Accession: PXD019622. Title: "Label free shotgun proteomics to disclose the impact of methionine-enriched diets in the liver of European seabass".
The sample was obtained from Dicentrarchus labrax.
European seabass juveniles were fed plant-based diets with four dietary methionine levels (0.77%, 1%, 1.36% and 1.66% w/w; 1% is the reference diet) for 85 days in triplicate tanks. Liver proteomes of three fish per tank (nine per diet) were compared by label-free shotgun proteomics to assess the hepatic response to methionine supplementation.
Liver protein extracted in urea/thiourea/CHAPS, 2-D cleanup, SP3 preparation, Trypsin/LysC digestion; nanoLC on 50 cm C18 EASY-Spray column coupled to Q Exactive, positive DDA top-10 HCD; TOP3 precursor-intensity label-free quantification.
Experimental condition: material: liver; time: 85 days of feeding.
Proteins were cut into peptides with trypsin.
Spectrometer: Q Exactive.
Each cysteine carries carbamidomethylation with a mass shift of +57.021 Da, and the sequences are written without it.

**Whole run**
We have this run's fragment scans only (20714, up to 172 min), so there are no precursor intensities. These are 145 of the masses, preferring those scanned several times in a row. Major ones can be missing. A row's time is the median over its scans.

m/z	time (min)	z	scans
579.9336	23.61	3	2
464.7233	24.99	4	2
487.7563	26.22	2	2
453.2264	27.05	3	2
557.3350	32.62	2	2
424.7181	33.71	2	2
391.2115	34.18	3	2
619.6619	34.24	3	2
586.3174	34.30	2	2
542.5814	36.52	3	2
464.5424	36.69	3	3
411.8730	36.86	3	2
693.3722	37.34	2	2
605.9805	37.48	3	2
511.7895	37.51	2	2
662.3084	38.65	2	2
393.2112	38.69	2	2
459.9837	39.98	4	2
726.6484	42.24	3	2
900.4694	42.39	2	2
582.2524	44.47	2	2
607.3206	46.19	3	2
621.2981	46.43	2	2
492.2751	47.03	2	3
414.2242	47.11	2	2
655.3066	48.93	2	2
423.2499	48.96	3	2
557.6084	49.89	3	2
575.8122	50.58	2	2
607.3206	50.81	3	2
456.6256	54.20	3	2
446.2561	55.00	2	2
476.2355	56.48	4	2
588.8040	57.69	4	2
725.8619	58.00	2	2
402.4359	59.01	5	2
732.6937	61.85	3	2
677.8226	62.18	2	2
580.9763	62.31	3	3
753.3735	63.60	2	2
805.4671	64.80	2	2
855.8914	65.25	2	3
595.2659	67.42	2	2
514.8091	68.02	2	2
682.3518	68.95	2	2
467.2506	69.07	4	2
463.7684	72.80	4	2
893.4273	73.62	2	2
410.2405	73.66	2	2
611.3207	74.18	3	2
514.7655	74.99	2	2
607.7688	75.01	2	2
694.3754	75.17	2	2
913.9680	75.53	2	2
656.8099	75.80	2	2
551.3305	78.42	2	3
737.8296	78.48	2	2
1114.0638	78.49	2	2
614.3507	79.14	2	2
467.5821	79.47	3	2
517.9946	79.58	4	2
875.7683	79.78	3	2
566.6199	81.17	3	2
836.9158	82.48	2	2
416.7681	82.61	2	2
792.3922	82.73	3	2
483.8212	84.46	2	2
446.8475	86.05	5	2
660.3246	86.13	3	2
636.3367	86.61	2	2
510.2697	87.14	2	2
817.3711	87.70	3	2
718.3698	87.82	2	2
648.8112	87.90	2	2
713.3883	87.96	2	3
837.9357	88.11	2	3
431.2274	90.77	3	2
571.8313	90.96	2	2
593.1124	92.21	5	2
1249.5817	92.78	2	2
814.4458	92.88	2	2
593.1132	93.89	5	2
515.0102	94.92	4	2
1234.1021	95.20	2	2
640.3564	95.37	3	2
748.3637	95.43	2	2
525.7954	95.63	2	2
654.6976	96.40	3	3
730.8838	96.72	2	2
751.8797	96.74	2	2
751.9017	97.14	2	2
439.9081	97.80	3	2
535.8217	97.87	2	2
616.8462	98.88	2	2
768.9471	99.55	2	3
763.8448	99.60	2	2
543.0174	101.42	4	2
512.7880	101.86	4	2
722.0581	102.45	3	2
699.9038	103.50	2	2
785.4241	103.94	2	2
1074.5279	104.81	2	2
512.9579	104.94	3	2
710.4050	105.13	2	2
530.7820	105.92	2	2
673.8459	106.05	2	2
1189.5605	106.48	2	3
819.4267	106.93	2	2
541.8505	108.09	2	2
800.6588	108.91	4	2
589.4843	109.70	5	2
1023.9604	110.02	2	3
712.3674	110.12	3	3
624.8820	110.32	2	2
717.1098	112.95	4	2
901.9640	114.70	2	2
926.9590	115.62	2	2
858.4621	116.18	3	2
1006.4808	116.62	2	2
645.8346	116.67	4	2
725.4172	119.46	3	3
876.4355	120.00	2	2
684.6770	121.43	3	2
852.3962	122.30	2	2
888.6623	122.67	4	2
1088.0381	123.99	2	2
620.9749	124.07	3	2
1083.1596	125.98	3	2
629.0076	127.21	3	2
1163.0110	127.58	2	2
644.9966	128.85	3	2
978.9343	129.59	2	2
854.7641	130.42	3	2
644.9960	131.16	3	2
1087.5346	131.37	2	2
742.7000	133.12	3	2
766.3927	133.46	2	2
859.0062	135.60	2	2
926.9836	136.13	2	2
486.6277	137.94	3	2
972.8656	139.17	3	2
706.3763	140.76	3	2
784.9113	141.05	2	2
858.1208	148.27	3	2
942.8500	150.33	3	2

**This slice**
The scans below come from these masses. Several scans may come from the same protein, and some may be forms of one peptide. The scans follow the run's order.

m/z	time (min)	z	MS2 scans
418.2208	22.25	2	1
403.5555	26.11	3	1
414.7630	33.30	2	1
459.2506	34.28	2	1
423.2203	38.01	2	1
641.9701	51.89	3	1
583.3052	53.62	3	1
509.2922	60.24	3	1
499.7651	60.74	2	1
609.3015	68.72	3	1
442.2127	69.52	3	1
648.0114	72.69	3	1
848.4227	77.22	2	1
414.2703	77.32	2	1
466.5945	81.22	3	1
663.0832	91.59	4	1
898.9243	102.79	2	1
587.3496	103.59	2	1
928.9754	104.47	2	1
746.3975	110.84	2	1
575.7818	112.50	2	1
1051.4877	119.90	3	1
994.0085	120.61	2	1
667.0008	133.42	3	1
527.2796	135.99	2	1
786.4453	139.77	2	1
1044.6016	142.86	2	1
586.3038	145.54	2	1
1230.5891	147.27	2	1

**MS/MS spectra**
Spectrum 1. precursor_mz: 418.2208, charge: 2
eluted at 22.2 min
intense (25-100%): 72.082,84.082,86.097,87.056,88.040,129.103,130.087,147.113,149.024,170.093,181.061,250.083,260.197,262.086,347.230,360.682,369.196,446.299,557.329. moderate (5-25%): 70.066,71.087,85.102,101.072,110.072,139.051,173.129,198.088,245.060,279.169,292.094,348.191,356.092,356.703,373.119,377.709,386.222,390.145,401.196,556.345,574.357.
Proposed peptide: NM(ox)QVSLK - 0.99
Fragment ions:
147.113 y1
260.197 y2
347.230 y3
446.299 y4
574.357 y5
262.086 b2
390.145 b3
129.103 y1-18
130.087 y1-17
556.345 y5-18
557.329 y5-17
279.169 y5-17^2
198.088 b2-64
245.060 b2-17
373.119 b3-17
87.056 a1
386.222 prec-64^2
72.082 Imm-V
84.082 Imm-K-17
86.097 Imm-L/I
101.072 Imm-Q

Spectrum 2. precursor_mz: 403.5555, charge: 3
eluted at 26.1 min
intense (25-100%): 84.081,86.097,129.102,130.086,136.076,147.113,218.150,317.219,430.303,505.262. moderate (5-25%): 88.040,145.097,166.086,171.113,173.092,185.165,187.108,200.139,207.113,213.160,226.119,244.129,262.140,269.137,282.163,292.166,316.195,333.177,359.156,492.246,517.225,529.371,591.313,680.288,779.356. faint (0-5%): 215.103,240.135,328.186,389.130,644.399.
Proposed peptide: YKDSADVIVAK - 0.99
Fragment ions:
147.113 y1
218.150 y2
317.219 y3
430.303 y4
529.371 y5
644.399 y6
292.166 b2
680.288 b6
779.356 b7
129.102 y1-18
130.086 y1-17
200.139 y2-18
171.113 int. VA
185.165 int. VI-28
187.108 int. DV-28
213.160 int. VI
215.103 int. DV
244.129 int. KD
328.186 int. DVI
389.130 int. DSAD
84.081 Imm-K-17
86.097 Imm-L/I
88.040 Imm-D
136.076 Imm-Y

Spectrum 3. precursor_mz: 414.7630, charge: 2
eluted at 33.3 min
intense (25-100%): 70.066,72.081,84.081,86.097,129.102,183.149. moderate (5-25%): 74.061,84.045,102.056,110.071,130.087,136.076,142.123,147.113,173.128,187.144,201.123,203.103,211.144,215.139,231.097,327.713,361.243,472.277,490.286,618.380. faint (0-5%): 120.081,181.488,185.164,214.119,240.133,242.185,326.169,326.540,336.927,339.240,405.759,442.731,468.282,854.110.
Proposed peptide: KIPETIK - 0.95
Fragment ions:
147.113 y1
361.243 y3
490.286 y4
242.185 b2
339.240 b3
468.282 b4
129.102 y1-18
130.087 y1-17
472.277 y4-18
405.759 prec-18^2
183.149 int. IP-28
187.144 int. TI-28
203.103 int. ET-28
211.144 int. IP
215.139 int. TI
231.097 int. ET
70.066 Imm-P
74.061 Imm-T
84.045 Imm-E-18
84.081 Imm-K-17
86.097 Imm-L/I
102.056 Imm-E

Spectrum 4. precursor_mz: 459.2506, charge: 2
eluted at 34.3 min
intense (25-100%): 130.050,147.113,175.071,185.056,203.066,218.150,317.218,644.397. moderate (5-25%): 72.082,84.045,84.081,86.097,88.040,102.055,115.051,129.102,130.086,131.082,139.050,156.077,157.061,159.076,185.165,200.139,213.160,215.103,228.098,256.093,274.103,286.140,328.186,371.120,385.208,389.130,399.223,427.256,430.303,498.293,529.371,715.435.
Compared with scan 2, the neutral mass is about 291.16 Da lighter. Shared peaks include scan 2's y1, y2, y3, y4, y5 and y6. Shifted by that mass: that scan's b6 to 389.130 (b4 here).
Proposed peptide: DSADVIVAK - 0.99
Fragment ions:
147.113 y1
218.150 y2
317.218 y3
430.303 y4
529.371 y5
644.397 y6
715.435 y7
203.066 b2
274.103 b3
389.130 b4
129.102 y1-18
130.086 y1-17
200.139 y2-18
185.056 b2-18
256.093 b3-18
371.120 b4-18
88.040 a1
175.071 a2
131.082 int. SA-28
159.076 int. SA
185.165 int. VI-28
213.160 int. VI
215.103 int. DV
286.140 int. ADV
328.186 int. DVI
399.223 int. ADVI
427.256 int. DVIV
72.082 Imm-V
84.081 Imm-K-17
86.097 Imm-L/I

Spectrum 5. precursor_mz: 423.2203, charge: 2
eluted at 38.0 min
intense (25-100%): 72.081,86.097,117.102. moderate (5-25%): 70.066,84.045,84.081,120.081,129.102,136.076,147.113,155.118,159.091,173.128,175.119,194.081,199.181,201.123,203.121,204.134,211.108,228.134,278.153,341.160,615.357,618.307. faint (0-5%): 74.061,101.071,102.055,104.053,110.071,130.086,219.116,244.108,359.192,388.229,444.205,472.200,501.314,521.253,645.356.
Proposed peptide: VQPGWMK - 0.60; or anything else - 0.40
Fragment ions:
147.113 y1
278.153 y2
521.253 y4
618.307 y5
228.134 b2
129.102 y1-18
130.086 y1-17
211.108 b2-17
244.108 int. GW
341.160 int. PGW
472.200 int. PGWM
70.066 Imm-P
72.081 Imm-V
84.045 Imm-Q-17
84.081 Imm-K-17
101.071 Imm-Q
104.053 Imm-M
159.091 Imm-W

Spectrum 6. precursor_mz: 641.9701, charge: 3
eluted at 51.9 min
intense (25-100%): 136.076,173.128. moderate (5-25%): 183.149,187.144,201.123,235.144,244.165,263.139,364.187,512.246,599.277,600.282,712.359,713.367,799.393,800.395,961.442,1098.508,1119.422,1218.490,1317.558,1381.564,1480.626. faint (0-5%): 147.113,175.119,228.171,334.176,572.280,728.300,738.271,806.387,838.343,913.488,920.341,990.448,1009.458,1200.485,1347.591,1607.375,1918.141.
Proposed peptide: SLYVAEYHSESGEEVKP - 0.90
Fragment ions:
244.165 y2
961.442 y9
1098.508 y10
201.123 b2
364.187 b3
173.128 a2
228.171 int. VK
235.144 int. YV-28
263.139 int. YV
334.176 int. YVA
136.076 Imm-Y

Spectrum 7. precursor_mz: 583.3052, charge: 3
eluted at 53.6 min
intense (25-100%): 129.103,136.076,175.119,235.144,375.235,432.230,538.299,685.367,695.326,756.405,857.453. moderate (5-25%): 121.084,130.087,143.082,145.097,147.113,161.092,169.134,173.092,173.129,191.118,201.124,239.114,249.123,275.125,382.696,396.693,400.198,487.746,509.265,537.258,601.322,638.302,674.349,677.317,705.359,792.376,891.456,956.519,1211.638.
Proposed peptide: VYHHTGPVTAFYSLR - 0.90
Fragment ions:
175.119 y1
375.235 y3
538.299 y4
685.367 y5
756.405 y6
857.453 y7
956.519 y8
1211.638 y11
400.198 b3
537.258 b4
638.302 b5
695.326 b6
792.376 b7
396.693 b7^2
891.456 b8
677.317 b6-18
487.746 b9-18^2
235.144 a2
509.265 a4
145.097 int. TA-28
173.092 int. TA
173.129 int. VT-28
201.124 int. VT
239.114 int. HT
275.125 int. HH
136.076 Imm-Y

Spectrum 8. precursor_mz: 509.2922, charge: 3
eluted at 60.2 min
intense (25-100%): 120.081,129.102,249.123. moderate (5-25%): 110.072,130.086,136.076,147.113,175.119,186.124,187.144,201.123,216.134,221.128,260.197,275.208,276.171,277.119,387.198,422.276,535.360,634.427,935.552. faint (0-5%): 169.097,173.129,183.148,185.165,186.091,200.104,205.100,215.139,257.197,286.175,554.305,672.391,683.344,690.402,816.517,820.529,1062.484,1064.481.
Proposed peptide: FEVSKDSVVLFKK - 0.99
Fragment ions:
147.113 y1
275.208 y2
422.276 y3
535.360 y4
634.427 y5
820.529 y7
935.552 y8
277.119 b2
129.102 y1-18
130.086 y1-17
257.197 y2-18
249.123 a2
216.134 int. SK
276.171 int. FK
286.175 int. SVV
120.081 Imm-F

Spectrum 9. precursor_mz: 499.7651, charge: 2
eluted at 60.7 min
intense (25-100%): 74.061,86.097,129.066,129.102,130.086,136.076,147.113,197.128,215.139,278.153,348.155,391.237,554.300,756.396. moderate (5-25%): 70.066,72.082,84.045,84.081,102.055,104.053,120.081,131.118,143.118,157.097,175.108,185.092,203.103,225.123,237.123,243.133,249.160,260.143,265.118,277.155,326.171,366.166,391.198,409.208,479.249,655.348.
Proposed peptide: EITTYIMK - 0.99
Fragment ions:
147.113 y1
278.153 y2
391.237 y3
554.300 y4
655.348 y5
756.396 y6
243.133 b2
129.102 y1-18
130.086 y1-17
260.143 y2-18
225.123 b2-18
326.171 b3-18
102.055 a1
215.139 a2
175.108 int. TT-28
185.092 int. TT-18
203.103 int. TT
237.123 int. TY-28
249.160 int. YI-28
265.118 int. TY
277.155 int. YI
348.155 int. TTY-18
366.166 int. TTY
479.249 int. ITTY
74.061 Imm-T
84.045 Imm-E-18
84.081 Imm-K-17
86.097 Imm-L/I
104.053 Imm-M
136.076 Imm-Y

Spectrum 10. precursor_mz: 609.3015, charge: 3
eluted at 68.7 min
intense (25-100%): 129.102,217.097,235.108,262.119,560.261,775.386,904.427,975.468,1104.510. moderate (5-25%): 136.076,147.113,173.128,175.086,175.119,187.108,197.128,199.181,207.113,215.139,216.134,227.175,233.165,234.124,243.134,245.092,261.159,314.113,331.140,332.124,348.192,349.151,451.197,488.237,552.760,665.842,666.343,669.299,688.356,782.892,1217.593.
Proposed peptide: FNSFILEAESKPQCR - 0.99
Fragment ions:
175.119 y1
560.261 y4
688.356 y5
775.386 y6
904.427 y7
975.468 y8
488.237 y8^2
1104.510 y9
552.760 y9^2
1217.593 y10
665.842 y11^2
782.892 y13^2
262.119 b2
349.151 b3
245.092 b2-17
331.140 b3-18
332.124 b3-17
234.124 a2
199.181 int. IL-28
207.113 int. SF-28
215.139 int. LE-28
216.134 int. SK
217.097 int. SF-18
227.175 int. IL
233.165 int. FI-28
235.108 int. SF
243.134 int. LE
261.159 int. FI
348.192 int. SFI
666.343 y11^2 M+1

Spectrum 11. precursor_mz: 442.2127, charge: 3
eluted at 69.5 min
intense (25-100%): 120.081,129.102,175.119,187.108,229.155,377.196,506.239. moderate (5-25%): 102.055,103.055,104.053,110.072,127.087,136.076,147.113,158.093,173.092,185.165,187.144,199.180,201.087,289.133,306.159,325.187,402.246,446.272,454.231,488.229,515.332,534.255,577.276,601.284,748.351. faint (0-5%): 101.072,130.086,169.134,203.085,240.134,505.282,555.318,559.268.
Proposed peptide: DVKEEFAEAMR - 0.99
Fragment ions:
175.119 y1
306.159 y2
377.196 y3
506.239 y4
577.276 y5
601.284 b5
748.351 b6
158.093 y1-17
289.133 y2-17
488.229 y4-18
559.268 y5-18
325.187 b3-18
454.231 b4-18
187.108 a2
173.092 int. AE-28
201.087 int. AE
203.085 int. AM
534.255 int. KEEF
102.055 Imm-E
104.053 Imm-M
120.081 Imm-F

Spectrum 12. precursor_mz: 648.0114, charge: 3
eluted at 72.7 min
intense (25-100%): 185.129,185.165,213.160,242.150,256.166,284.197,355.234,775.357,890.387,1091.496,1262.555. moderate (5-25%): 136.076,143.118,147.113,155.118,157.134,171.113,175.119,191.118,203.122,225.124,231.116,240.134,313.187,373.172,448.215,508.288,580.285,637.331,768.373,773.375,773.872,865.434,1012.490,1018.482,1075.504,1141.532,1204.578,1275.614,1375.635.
Proposed peptide: LVAIAVIDEKDPTEESGR - 0.99
Fragment ions:
175.119 y1
448.215 y4
775.357 y7
890.387 y8
1018.482 y9
1262.555 y11
1375.635 y12
773.375 y14^2
865.434 y16^2
213.160 b2
284.197 b3
185.165 a2
143.118 int. VA-28
157.134 int. AI-28
171.113 int. VA
185.129 int. AI
256.166 int. AIA
355.234 int. VAIA
373.172 int. DEK
773.872 y14^2 M+1

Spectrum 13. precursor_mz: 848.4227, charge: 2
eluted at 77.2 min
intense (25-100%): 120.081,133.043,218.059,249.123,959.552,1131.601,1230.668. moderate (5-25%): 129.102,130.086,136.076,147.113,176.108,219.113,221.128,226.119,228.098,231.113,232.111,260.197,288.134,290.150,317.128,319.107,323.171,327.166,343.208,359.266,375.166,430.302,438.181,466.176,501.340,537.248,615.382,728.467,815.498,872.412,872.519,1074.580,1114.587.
Proposed peptide: FTGCVGDSGSLNAAVLK - 0.99
Fragment ions:
147.113 y1
260.197 y2
359.266 y3
430.302 y4
501.340 y5
615.382 y6
728.467 y7
815.498 y8
872.519 y9
959.552 y10
1074.580 y11
1131.601 y12
1230.668 y13
249.123 b2
466.176 b4
129.102 y1-18
130.086 y1-17
231.113 b2-18
288.134 b3-18
221.128 a2
438.181 a4
218.059 int. GC
317.128 int. GCV
319.107 int. TGC
120.081 Imm-F
133.043 Imm-C(cam)

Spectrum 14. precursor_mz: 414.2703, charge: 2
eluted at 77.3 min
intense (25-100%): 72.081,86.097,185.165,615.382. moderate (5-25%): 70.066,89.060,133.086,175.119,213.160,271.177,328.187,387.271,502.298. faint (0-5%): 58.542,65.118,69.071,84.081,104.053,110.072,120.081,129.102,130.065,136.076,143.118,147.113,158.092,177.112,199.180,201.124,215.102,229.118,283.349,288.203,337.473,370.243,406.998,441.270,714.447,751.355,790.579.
Proposed peptide: LVIDVIR - 0.95
Fragment ions:
175.119 y1
288.203 y2
387.271 y3
502.298 y4
615.382 y5
714.447 y6
213.160 b2
441.270 b4
158.092 y1-17
271.177 y2-17
370.243 y3-17
185.165 a2
201.124 int. ID-28
215.102 int. DV
229.118 int. ID
328.187 int. VID
72.081 Imm-V
86.097 Imm-L/I

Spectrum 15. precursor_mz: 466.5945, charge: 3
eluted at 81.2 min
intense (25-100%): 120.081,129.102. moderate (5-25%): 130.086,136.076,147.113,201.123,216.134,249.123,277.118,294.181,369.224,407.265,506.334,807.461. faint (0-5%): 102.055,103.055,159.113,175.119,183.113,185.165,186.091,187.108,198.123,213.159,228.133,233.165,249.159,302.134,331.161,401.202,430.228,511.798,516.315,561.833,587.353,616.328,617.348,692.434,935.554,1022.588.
Against scan 8, the neutral mass is about 128.09 Da lighter. The peaks in common include scan 8's b2 and y1. Moved by the same mass: that scan's y3 to 294.181 (y2 here), y4 to 407.265 (y3 here), y5 to 506.334 (y4 here), y7 to 692.434 (y6 here), y8 to 807.461 (y7 here).
Proposed peptide: FEVSKDSVVLFK - 0.99
Fragment ions:
147.113 y1
294.181 y2
407.265 y3
506.334 y4
692.434 y6
807.461 y7
935.554 y8
1022.588 y9
511.798 y9^2
277.118 b2
129.102 y1-18
130.086 y1-17
249.123 a2
159.113 int. VS-28
185.165 int. VL-28
187.108 int. VS
198.123 int. SK-18
213.159 int. VL
216.134 int. SK
302.134 int. DSV
331.161 int. SKD
401.202 int. DSVV
430.228 int. VSKD
102.055 Imm-E
120.081 Imm-F

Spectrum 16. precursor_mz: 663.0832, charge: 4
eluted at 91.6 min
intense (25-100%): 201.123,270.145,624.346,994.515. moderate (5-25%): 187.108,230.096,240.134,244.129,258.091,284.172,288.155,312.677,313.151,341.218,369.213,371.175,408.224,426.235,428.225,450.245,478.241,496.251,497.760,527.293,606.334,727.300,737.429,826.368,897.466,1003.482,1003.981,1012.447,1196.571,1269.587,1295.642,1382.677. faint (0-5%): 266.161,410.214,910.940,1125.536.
Proposed peptide: SLSVGSLWVNSHSVSDPCLPVSGHK - 0.99
Fragment ions:
284.172 y2
428.225 y4
527.293 y5
624.346 y6
312.677 y6^2
737.429 y7
897.466 y8
994.515 y9
497.760 y9^2
1196.571 y11
1295.642 y12
1382.677 y13
1003.482 y18^2
201.123 b2
288.155 b3
266.161 y2-18
410.214 y4-18
606.334 y6-18
270.145 b3-18
426.235 b5-18
187.108 int. SV
230.096 int. PC-28
244.129 int. SVG
258.091 int. PC
371.175 int. PCL
478.241 int. PVSGH
1003.981 y18^2 M+1

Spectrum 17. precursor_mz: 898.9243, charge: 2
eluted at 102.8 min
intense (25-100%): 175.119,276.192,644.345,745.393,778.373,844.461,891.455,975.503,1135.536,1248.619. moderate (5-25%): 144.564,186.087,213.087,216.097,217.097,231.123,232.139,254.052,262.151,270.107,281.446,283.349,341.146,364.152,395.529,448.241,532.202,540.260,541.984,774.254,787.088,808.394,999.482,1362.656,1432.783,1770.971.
Proposed peptide: FDTANLCMVTGGANLGR - 0.99
Fragment ions:
175.119 y1
232.139 y2
644.345 y7
745.393 y8
844.461 y9
975.503 y10
1135.536 y11
1248.619 y12
1362.656 y13
364.152 b3
532.202 b5-17
186.087 int. AN
216.097 int. TGG

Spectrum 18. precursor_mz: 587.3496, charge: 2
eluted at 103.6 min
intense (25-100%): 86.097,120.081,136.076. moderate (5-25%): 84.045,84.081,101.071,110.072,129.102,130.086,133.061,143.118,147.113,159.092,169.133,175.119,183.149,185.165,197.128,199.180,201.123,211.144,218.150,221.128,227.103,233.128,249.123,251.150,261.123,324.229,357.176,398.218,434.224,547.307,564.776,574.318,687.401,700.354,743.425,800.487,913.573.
Proposed peptide: YPLLLENIAK - 0.99
Fragment ions:
147.113 y1
218.150 y2
574.318 y5
687.401 y6
800.487 y7
913.573 y8
261.123 b2
129.102 y1-18
130.086 y1-17
201.123 y2-17
233.128 a2
183.149 int. PL-28
211.144 int. PL
324.229 int. PLL
357.176 int. LEN
84.045 Imm-E-18
84.081 Imm-K-17
86.097 Imm-L/I
136.076 Imm-Y

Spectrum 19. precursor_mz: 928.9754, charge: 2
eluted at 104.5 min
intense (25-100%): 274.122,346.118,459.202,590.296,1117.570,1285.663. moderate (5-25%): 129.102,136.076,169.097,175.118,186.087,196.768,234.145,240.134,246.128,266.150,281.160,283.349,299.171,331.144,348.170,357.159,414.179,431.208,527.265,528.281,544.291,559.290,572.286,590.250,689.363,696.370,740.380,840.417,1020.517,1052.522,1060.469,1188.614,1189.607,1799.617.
Proposed peptide: LCGQLPAPPSFVPGAMSK - 0.99
Fragment ions:
234.145 y2
590.296 y6
689.363 y7
1020.517 y10
1117.570 y11
559.290 y11^2
1188.614 y12
1285.663 y13
274.122 b2
331.144 b3
459.202 b4
572.286 b5
740.380 b7
129.102 y1-18
246.128 a2
431.208 a4
544.291 a5
169.097 int. PA
186.087 int. GQ
266.150 int. PAP
299.171 int. GQL
346.118 int. CGQ
357.159 int. PGAM
528.281 int. PPSFV
1189.607 y12 M+1

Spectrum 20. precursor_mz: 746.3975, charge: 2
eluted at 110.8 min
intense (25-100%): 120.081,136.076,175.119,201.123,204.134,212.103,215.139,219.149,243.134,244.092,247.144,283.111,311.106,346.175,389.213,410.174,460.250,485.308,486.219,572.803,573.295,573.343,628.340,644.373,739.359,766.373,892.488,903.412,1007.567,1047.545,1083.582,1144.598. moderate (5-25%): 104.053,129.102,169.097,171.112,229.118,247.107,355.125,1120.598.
Proposed peptide: VFTPPAIAYELDR - 0.90
Fragment ions:
175.119 y1
766.373 y6
1047.545 y9
1144.598 y10
572.803 y10^2
247.144 b2
219.149 a2
346.175 int. FTP
120.081 Imm-F
136.076 Imm-Y
Apparently also in the isolation window: LEQDIFTALAGQGK (2+), giving y2 204.134, b2 243.134, y4 389.213, y5 460.250, b4 486.219, y7 644.373, y9 892.488, y11 1120.598

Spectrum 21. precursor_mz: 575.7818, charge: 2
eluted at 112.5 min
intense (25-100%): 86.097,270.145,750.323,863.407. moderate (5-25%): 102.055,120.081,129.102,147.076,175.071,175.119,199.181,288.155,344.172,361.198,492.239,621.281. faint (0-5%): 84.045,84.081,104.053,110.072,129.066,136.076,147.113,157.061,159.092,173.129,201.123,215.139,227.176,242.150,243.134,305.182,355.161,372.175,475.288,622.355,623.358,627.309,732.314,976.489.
Proposed peptide: SSLLEEMWR - 0.99
Fragment ions:
175.119 y1
361.198 y2
492.239 y3
621.281 y4
750.323 y5
863.407 y6
976.489 y7
175.071 b2
288.155 b3
344.172 y2-17
732.314 y5-18
157.061 b2-18
270.145 b3-18
147.076 a2
173.129 int. SL-28
199.181 int. LL-28
201.123 int. SL
215.139 int. LE-28
227.176 int. LL
243.134 int. LE
372.175 int. LEE
84.045 Imm-E-18
86.097 Imm-L/I
102.055 Imm-E
104.053 Imm-M
159.092 Imm-W
Apparently also in the isolation window: SGKPQELLDMFGISAK (3+), giving y1 147.113, y3 305.182, y5 475.288, y6 622.355, b6 627.309

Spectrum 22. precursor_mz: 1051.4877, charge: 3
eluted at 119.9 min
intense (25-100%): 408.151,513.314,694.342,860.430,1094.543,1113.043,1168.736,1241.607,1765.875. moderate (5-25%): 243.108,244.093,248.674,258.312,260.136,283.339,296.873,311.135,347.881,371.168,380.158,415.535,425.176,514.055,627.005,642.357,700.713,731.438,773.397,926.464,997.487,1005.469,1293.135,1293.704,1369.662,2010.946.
Proposed peptide: AGNQAQMDITLDEGPLEQFPHSMEPQLR - 0.90
Fragment ions:
513.314 y4
642.357 y5
773.397 y6
860.430 y7
997.487 y8
1094.543 y9
1241.607 y10
1369.662 y11
1765.875 y15
1005.469 y17^2
243.108 b3
371.168 b4
425.176 b5-17

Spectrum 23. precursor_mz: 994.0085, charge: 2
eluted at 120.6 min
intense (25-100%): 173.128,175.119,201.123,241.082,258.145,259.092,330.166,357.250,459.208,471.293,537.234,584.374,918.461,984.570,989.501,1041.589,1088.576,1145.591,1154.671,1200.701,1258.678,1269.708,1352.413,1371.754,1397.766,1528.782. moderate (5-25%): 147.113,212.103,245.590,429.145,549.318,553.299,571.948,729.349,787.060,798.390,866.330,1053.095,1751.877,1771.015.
Proposed peptide: TVEEMGADLGGTEILNPLK - 0.99
Fragment ions:
147.113 y1
357.250 y3
471.293 y4
584.374 y5
984.570 y9
1041.589 y10
1154.671 y11
1269.708 y12
1397.766 y14
201.123 b2
330.166 b3
459.208 b4
173.128 a2
212.103 int. NP
241.082 int. EE-18
259.092 int. EE

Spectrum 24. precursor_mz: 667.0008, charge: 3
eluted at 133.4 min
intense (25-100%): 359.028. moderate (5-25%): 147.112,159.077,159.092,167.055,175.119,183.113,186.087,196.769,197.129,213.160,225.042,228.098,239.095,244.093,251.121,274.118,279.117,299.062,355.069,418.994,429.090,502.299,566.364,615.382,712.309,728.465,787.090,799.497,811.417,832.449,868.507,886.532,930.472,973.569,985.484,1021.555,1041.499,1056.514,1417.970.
Proposed peptide: CFSFGIGEGASSALINGLAK - 0.90
Fragment ions:
147.112 y1
502.299 y5
615.382 y6
728.465 y7
799.497 y8
886.532 y9
973.569 y10
712.309 b6

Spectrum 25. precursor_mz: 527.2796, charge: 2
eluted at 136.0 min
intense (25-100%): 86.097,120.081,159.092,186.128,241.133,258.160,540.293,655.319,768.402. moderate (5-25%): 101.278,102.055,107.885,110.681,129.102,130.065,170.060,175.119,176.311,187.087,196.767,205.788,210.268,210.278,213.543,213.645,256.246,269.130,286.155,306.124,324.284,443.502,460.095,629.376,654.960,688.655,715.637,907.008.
Proposed peptide: WVLDFAFR - 0.99
Fragment ions:
175.119 y1
540.293 y4
655.319 y5
768.402 y6
286.155 b2
258.160 a2
86.097 Imm-L/I
120.081 Imm-F
159.092 Imm-W

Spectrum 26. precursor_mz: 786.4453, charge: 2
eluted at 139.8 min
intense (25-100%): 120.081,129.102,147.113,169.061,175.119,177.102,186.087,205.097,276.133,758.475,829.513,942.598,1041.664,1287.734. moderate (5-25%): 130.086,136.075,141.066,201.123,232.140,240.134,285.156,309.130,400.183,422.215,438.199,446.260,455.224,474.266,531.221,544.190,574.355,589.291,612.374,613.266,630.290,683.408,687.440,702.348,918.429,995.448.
Proposed peptide: ANVDMVLAALKDALK - 0.99
Fragment ions:
147.113 y1
446.260 y4
574.355 y5
687.440 y6
758.475 y7
829.513 y8
942.598 y9
1041.664 y10
1287.734 y12
186.087 b2
285.156 b3
400.183 b4
531.221 b5
630.290 b6
129.102 y1-18
130.086 y1-17
169.061 b2-17
613.266 b6-17

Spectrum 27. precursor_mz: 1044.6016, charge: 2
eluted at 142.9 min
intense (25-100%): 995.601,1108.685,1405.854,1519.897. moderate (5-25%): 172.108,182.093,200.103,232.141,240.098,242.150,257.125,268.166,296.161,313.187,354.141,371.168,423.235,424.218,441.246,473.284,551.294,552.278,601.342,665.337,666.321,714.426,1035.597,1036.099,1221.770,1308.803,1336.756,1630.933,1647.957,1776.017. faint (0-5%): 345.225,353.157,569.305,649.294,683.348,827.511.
Proposed peptide: QAIQQNPSLLPALLQQLGR - 0.99
Fragment ions:
232.141 y2
345.225 y3
473.284 y4
601.342 y5
714.426 y6
827.511 y7
995.601 y9
1108.685 y10
1221.770 y11
1308.803 y12
1405.854 y13
1519.897 y14
1647.957 y15
1776.017 y16
200.103 b2
313.187 b3
441.246 b4
569.305 b5
683.348 b6
1630.933 y15-17
182.093 b2-18
296.161 b3-17
423.235 b4-18
424.218 b4-17
551.294 b5-18
552.278 b5-17
665.337 b6-18
666.321 b6-17
172.108 a2
1035.597 prec-18^2
242.150 int. IQ
257.125 int. QQ
371.168 int. QQN
1036.099 prec-18^2 M+1

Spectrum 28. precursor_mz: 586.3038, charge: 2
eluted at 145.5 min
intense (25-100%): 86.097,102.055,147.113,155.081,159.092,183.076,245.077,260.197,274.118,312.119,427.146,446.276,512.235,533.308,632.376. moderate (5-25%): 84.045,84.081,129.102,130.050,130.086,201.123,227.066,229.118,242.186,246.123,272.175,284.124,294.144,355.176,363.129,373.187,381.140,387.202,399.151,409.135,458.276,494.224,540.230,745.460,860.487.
Proposed peptide: (pyro)-QAEDIVSWLK - 0.99
Fragment ions:
147.113 y1
260.197 y2
446.276 y3
533.308 y4
632.376 y5
745.460 y6
860.487 y7
183.076 b2
312.119 b3
427.146 b4
540.230 b5
129.102 y1-18
130.086 y1-17
242.186 y2-18
409.135 b4-18
84.045 a1
155.081 a2
284.124 a3
399.151 a4
512.235 a5
201.123 int. DI-28
227.066 int. ED-18
229.118 int. DI
245.077 int. ED
246.123 int. SW-28
274.118 int. SW
355.176 int. VSW-18
373.187 int. VSW
387.202 int. SWL
84.081 Imm-K-17
86.097 Imm-L/I
102.055 Imm-E
159.092 Imm-W

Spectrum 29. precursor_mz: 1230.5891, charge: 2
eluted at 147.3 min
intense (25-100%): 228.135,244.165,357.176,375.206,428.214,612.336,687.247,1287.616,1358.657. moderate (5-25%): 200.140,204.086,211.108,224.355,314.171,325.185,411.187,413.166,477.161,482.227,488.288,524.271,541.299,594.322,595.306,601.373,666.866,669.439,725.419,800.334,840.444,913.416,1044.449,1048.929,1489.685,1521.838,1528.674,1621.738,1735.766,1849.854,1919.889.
Proposed peptide: NLEALALDMMAPEDTEDLIMPK - 0.99
Fragment ions:
244.165 y2
375.206 y3
488.288 y4
601.373 y5
1287.616 y11
1358.657 y12
1489.685 y13
1735.766 y15
1919.889 y17
228.135 b2
357.176 b3
428.214 b4
541.299 b5
612.336 b6
725.419 b7
840.444 b8
211.108 b2-17
411.187 b4-17
524.271 b5-17
594.322 b6-18
595.306 b6-17
200.140 a2
314.171 int. LEA
413.166 int. APED
687.247 int. PEDTED

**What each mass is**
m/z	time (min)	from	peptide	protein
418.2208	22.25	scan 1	NM(ox)QVSLK	UDP-glucuronosyltransferase (A0A8P4G494)
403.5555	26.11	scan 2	YKDSADVIVAK	PDI
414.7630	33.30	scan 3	KIPETIK	exoc4
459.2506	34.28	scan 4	DSADVIVAK	PDI
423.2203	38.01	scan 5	VQPGWMK (uncertain)	aldh16a1, if the peptide is right
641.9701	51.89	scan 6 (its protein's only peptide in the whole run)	SLYVAEYHSESGEEVKP	RNA helicase (A0A8C4DAP8) (rests on one peptide)
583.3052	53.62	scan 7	VYHHTGPVTAFYSLR	Alanine--glyoxylate aminotransferase (A0A8C4I0Z6)
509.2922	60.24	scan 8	FEVSKDSVVLFKK	PDI
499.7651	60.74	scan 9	EITTYIMK	Alanine--glyoxylate aminotransferase (A0A8C4I0Z6)
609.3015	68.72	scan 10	FNSFILEAESKPQCR	arhgef1
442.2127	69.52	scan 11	DVKEEFAEAMR	tpp2
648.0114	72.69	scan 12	LVAIAVIDEKDPTEESGR	protein disulfide-isomerase (A0A8C4HFY3)
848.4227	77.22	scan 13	FTGCVGDSGSLNAAVLK	C1q domain-containing protein (A0A8P4KRU9)
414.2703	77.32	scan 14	LVIDVIR	Structural maintenance of chromosomes protein (A0A8C4HSG1)
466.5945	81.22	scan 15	FEVSKDSVVLFK	PDI
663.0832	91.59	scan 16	SLSVGSLWVNSHSVSDPCLPVSGHK	aldh16a1
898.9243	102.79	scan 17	FDTANLCMVTGGANLGR	rps4x
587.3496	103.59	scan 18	YPLLLENIAK	arhgef1
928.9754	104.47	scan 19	LCGQLPAPPSFVPGAMSK	UDP-glucuronosyltransferase (A0A8P4G494)
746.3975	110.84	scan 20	VFTPPAIAYELDR	arhgef1
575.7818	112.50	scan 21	SSLLEEMWR	aldh16a1
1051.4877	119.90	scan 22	AGNQAQMDITLDEGPLEQFPHSMEPQLR	mrto4
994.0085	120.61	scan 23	TVEEMGADLGGTEILNPLK	von Willebrand factor A domain-containing protein 5A (A0A8P4GGA4)
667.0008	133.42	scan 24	CFSFGIGEGASSALINGLAK	von Willebrand factor A domain-containing protein 5A (A0A8P4GGA4)
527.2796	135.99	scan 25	WVLDFAFR	acsl1a
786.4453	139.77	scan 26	ANVDMVLAALKDALK	Alanine--glyoxylate aminotransferase (A0A8C4I0Z6)
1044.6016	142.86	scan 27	QAIQQNPSLLPALLQQLGR	rad23aa
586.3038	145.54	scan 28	(pyro)-QAEDIVSWLK	PDI
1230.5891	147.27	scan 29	NLEALALDMMAPEDTEDLIMPK	XRCC6

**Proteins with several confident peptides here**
- Scans 1 and 19: 2 peptides of UDP-glucuronosyltransferase (A0A8P4G494). These scans cover residues 120-126 and 184-201 of its 530 residues.
- Scans 2, 4, 8, 15 and 28: 5 peptides of Protein disulfide-isomerase (PDI, U3LS30). These scans cover residues 119-128, 194-206 and 412-422 of its 513 residues.
- Scans 7, 9 and 26: 3 peptides of Alanine--glyoxylate aminotransferase (A0A8C4I0Z6). These scans cover residues 286-300, 361-368 and 398-412 of its 419 residues.
- Scans 10, 18 and 20: 3 peptides of Rho guanine nucleotide exchange factor (GEF) 1 (arhgef1, A0A8C4DE80). These scans cover residues 160-172, 689-703 and 721-730 of its 1130 residues.
- Scans 16 and 21: 2 peptides of Aldehyde dehydrogenase 16 family, member A1 (aldh16a1, A0A8C4HNL2). These scans cover residues 431-455 and 773-781 of its 794 residues. Scan 5 may belong here too.
- Scans 23 and 24: 2 peptides of von Willebrand factor A domain-containing protein 5A (A0A8P4GGA4). These scans cover residues 352-370 and 412-431 of its 763 residues.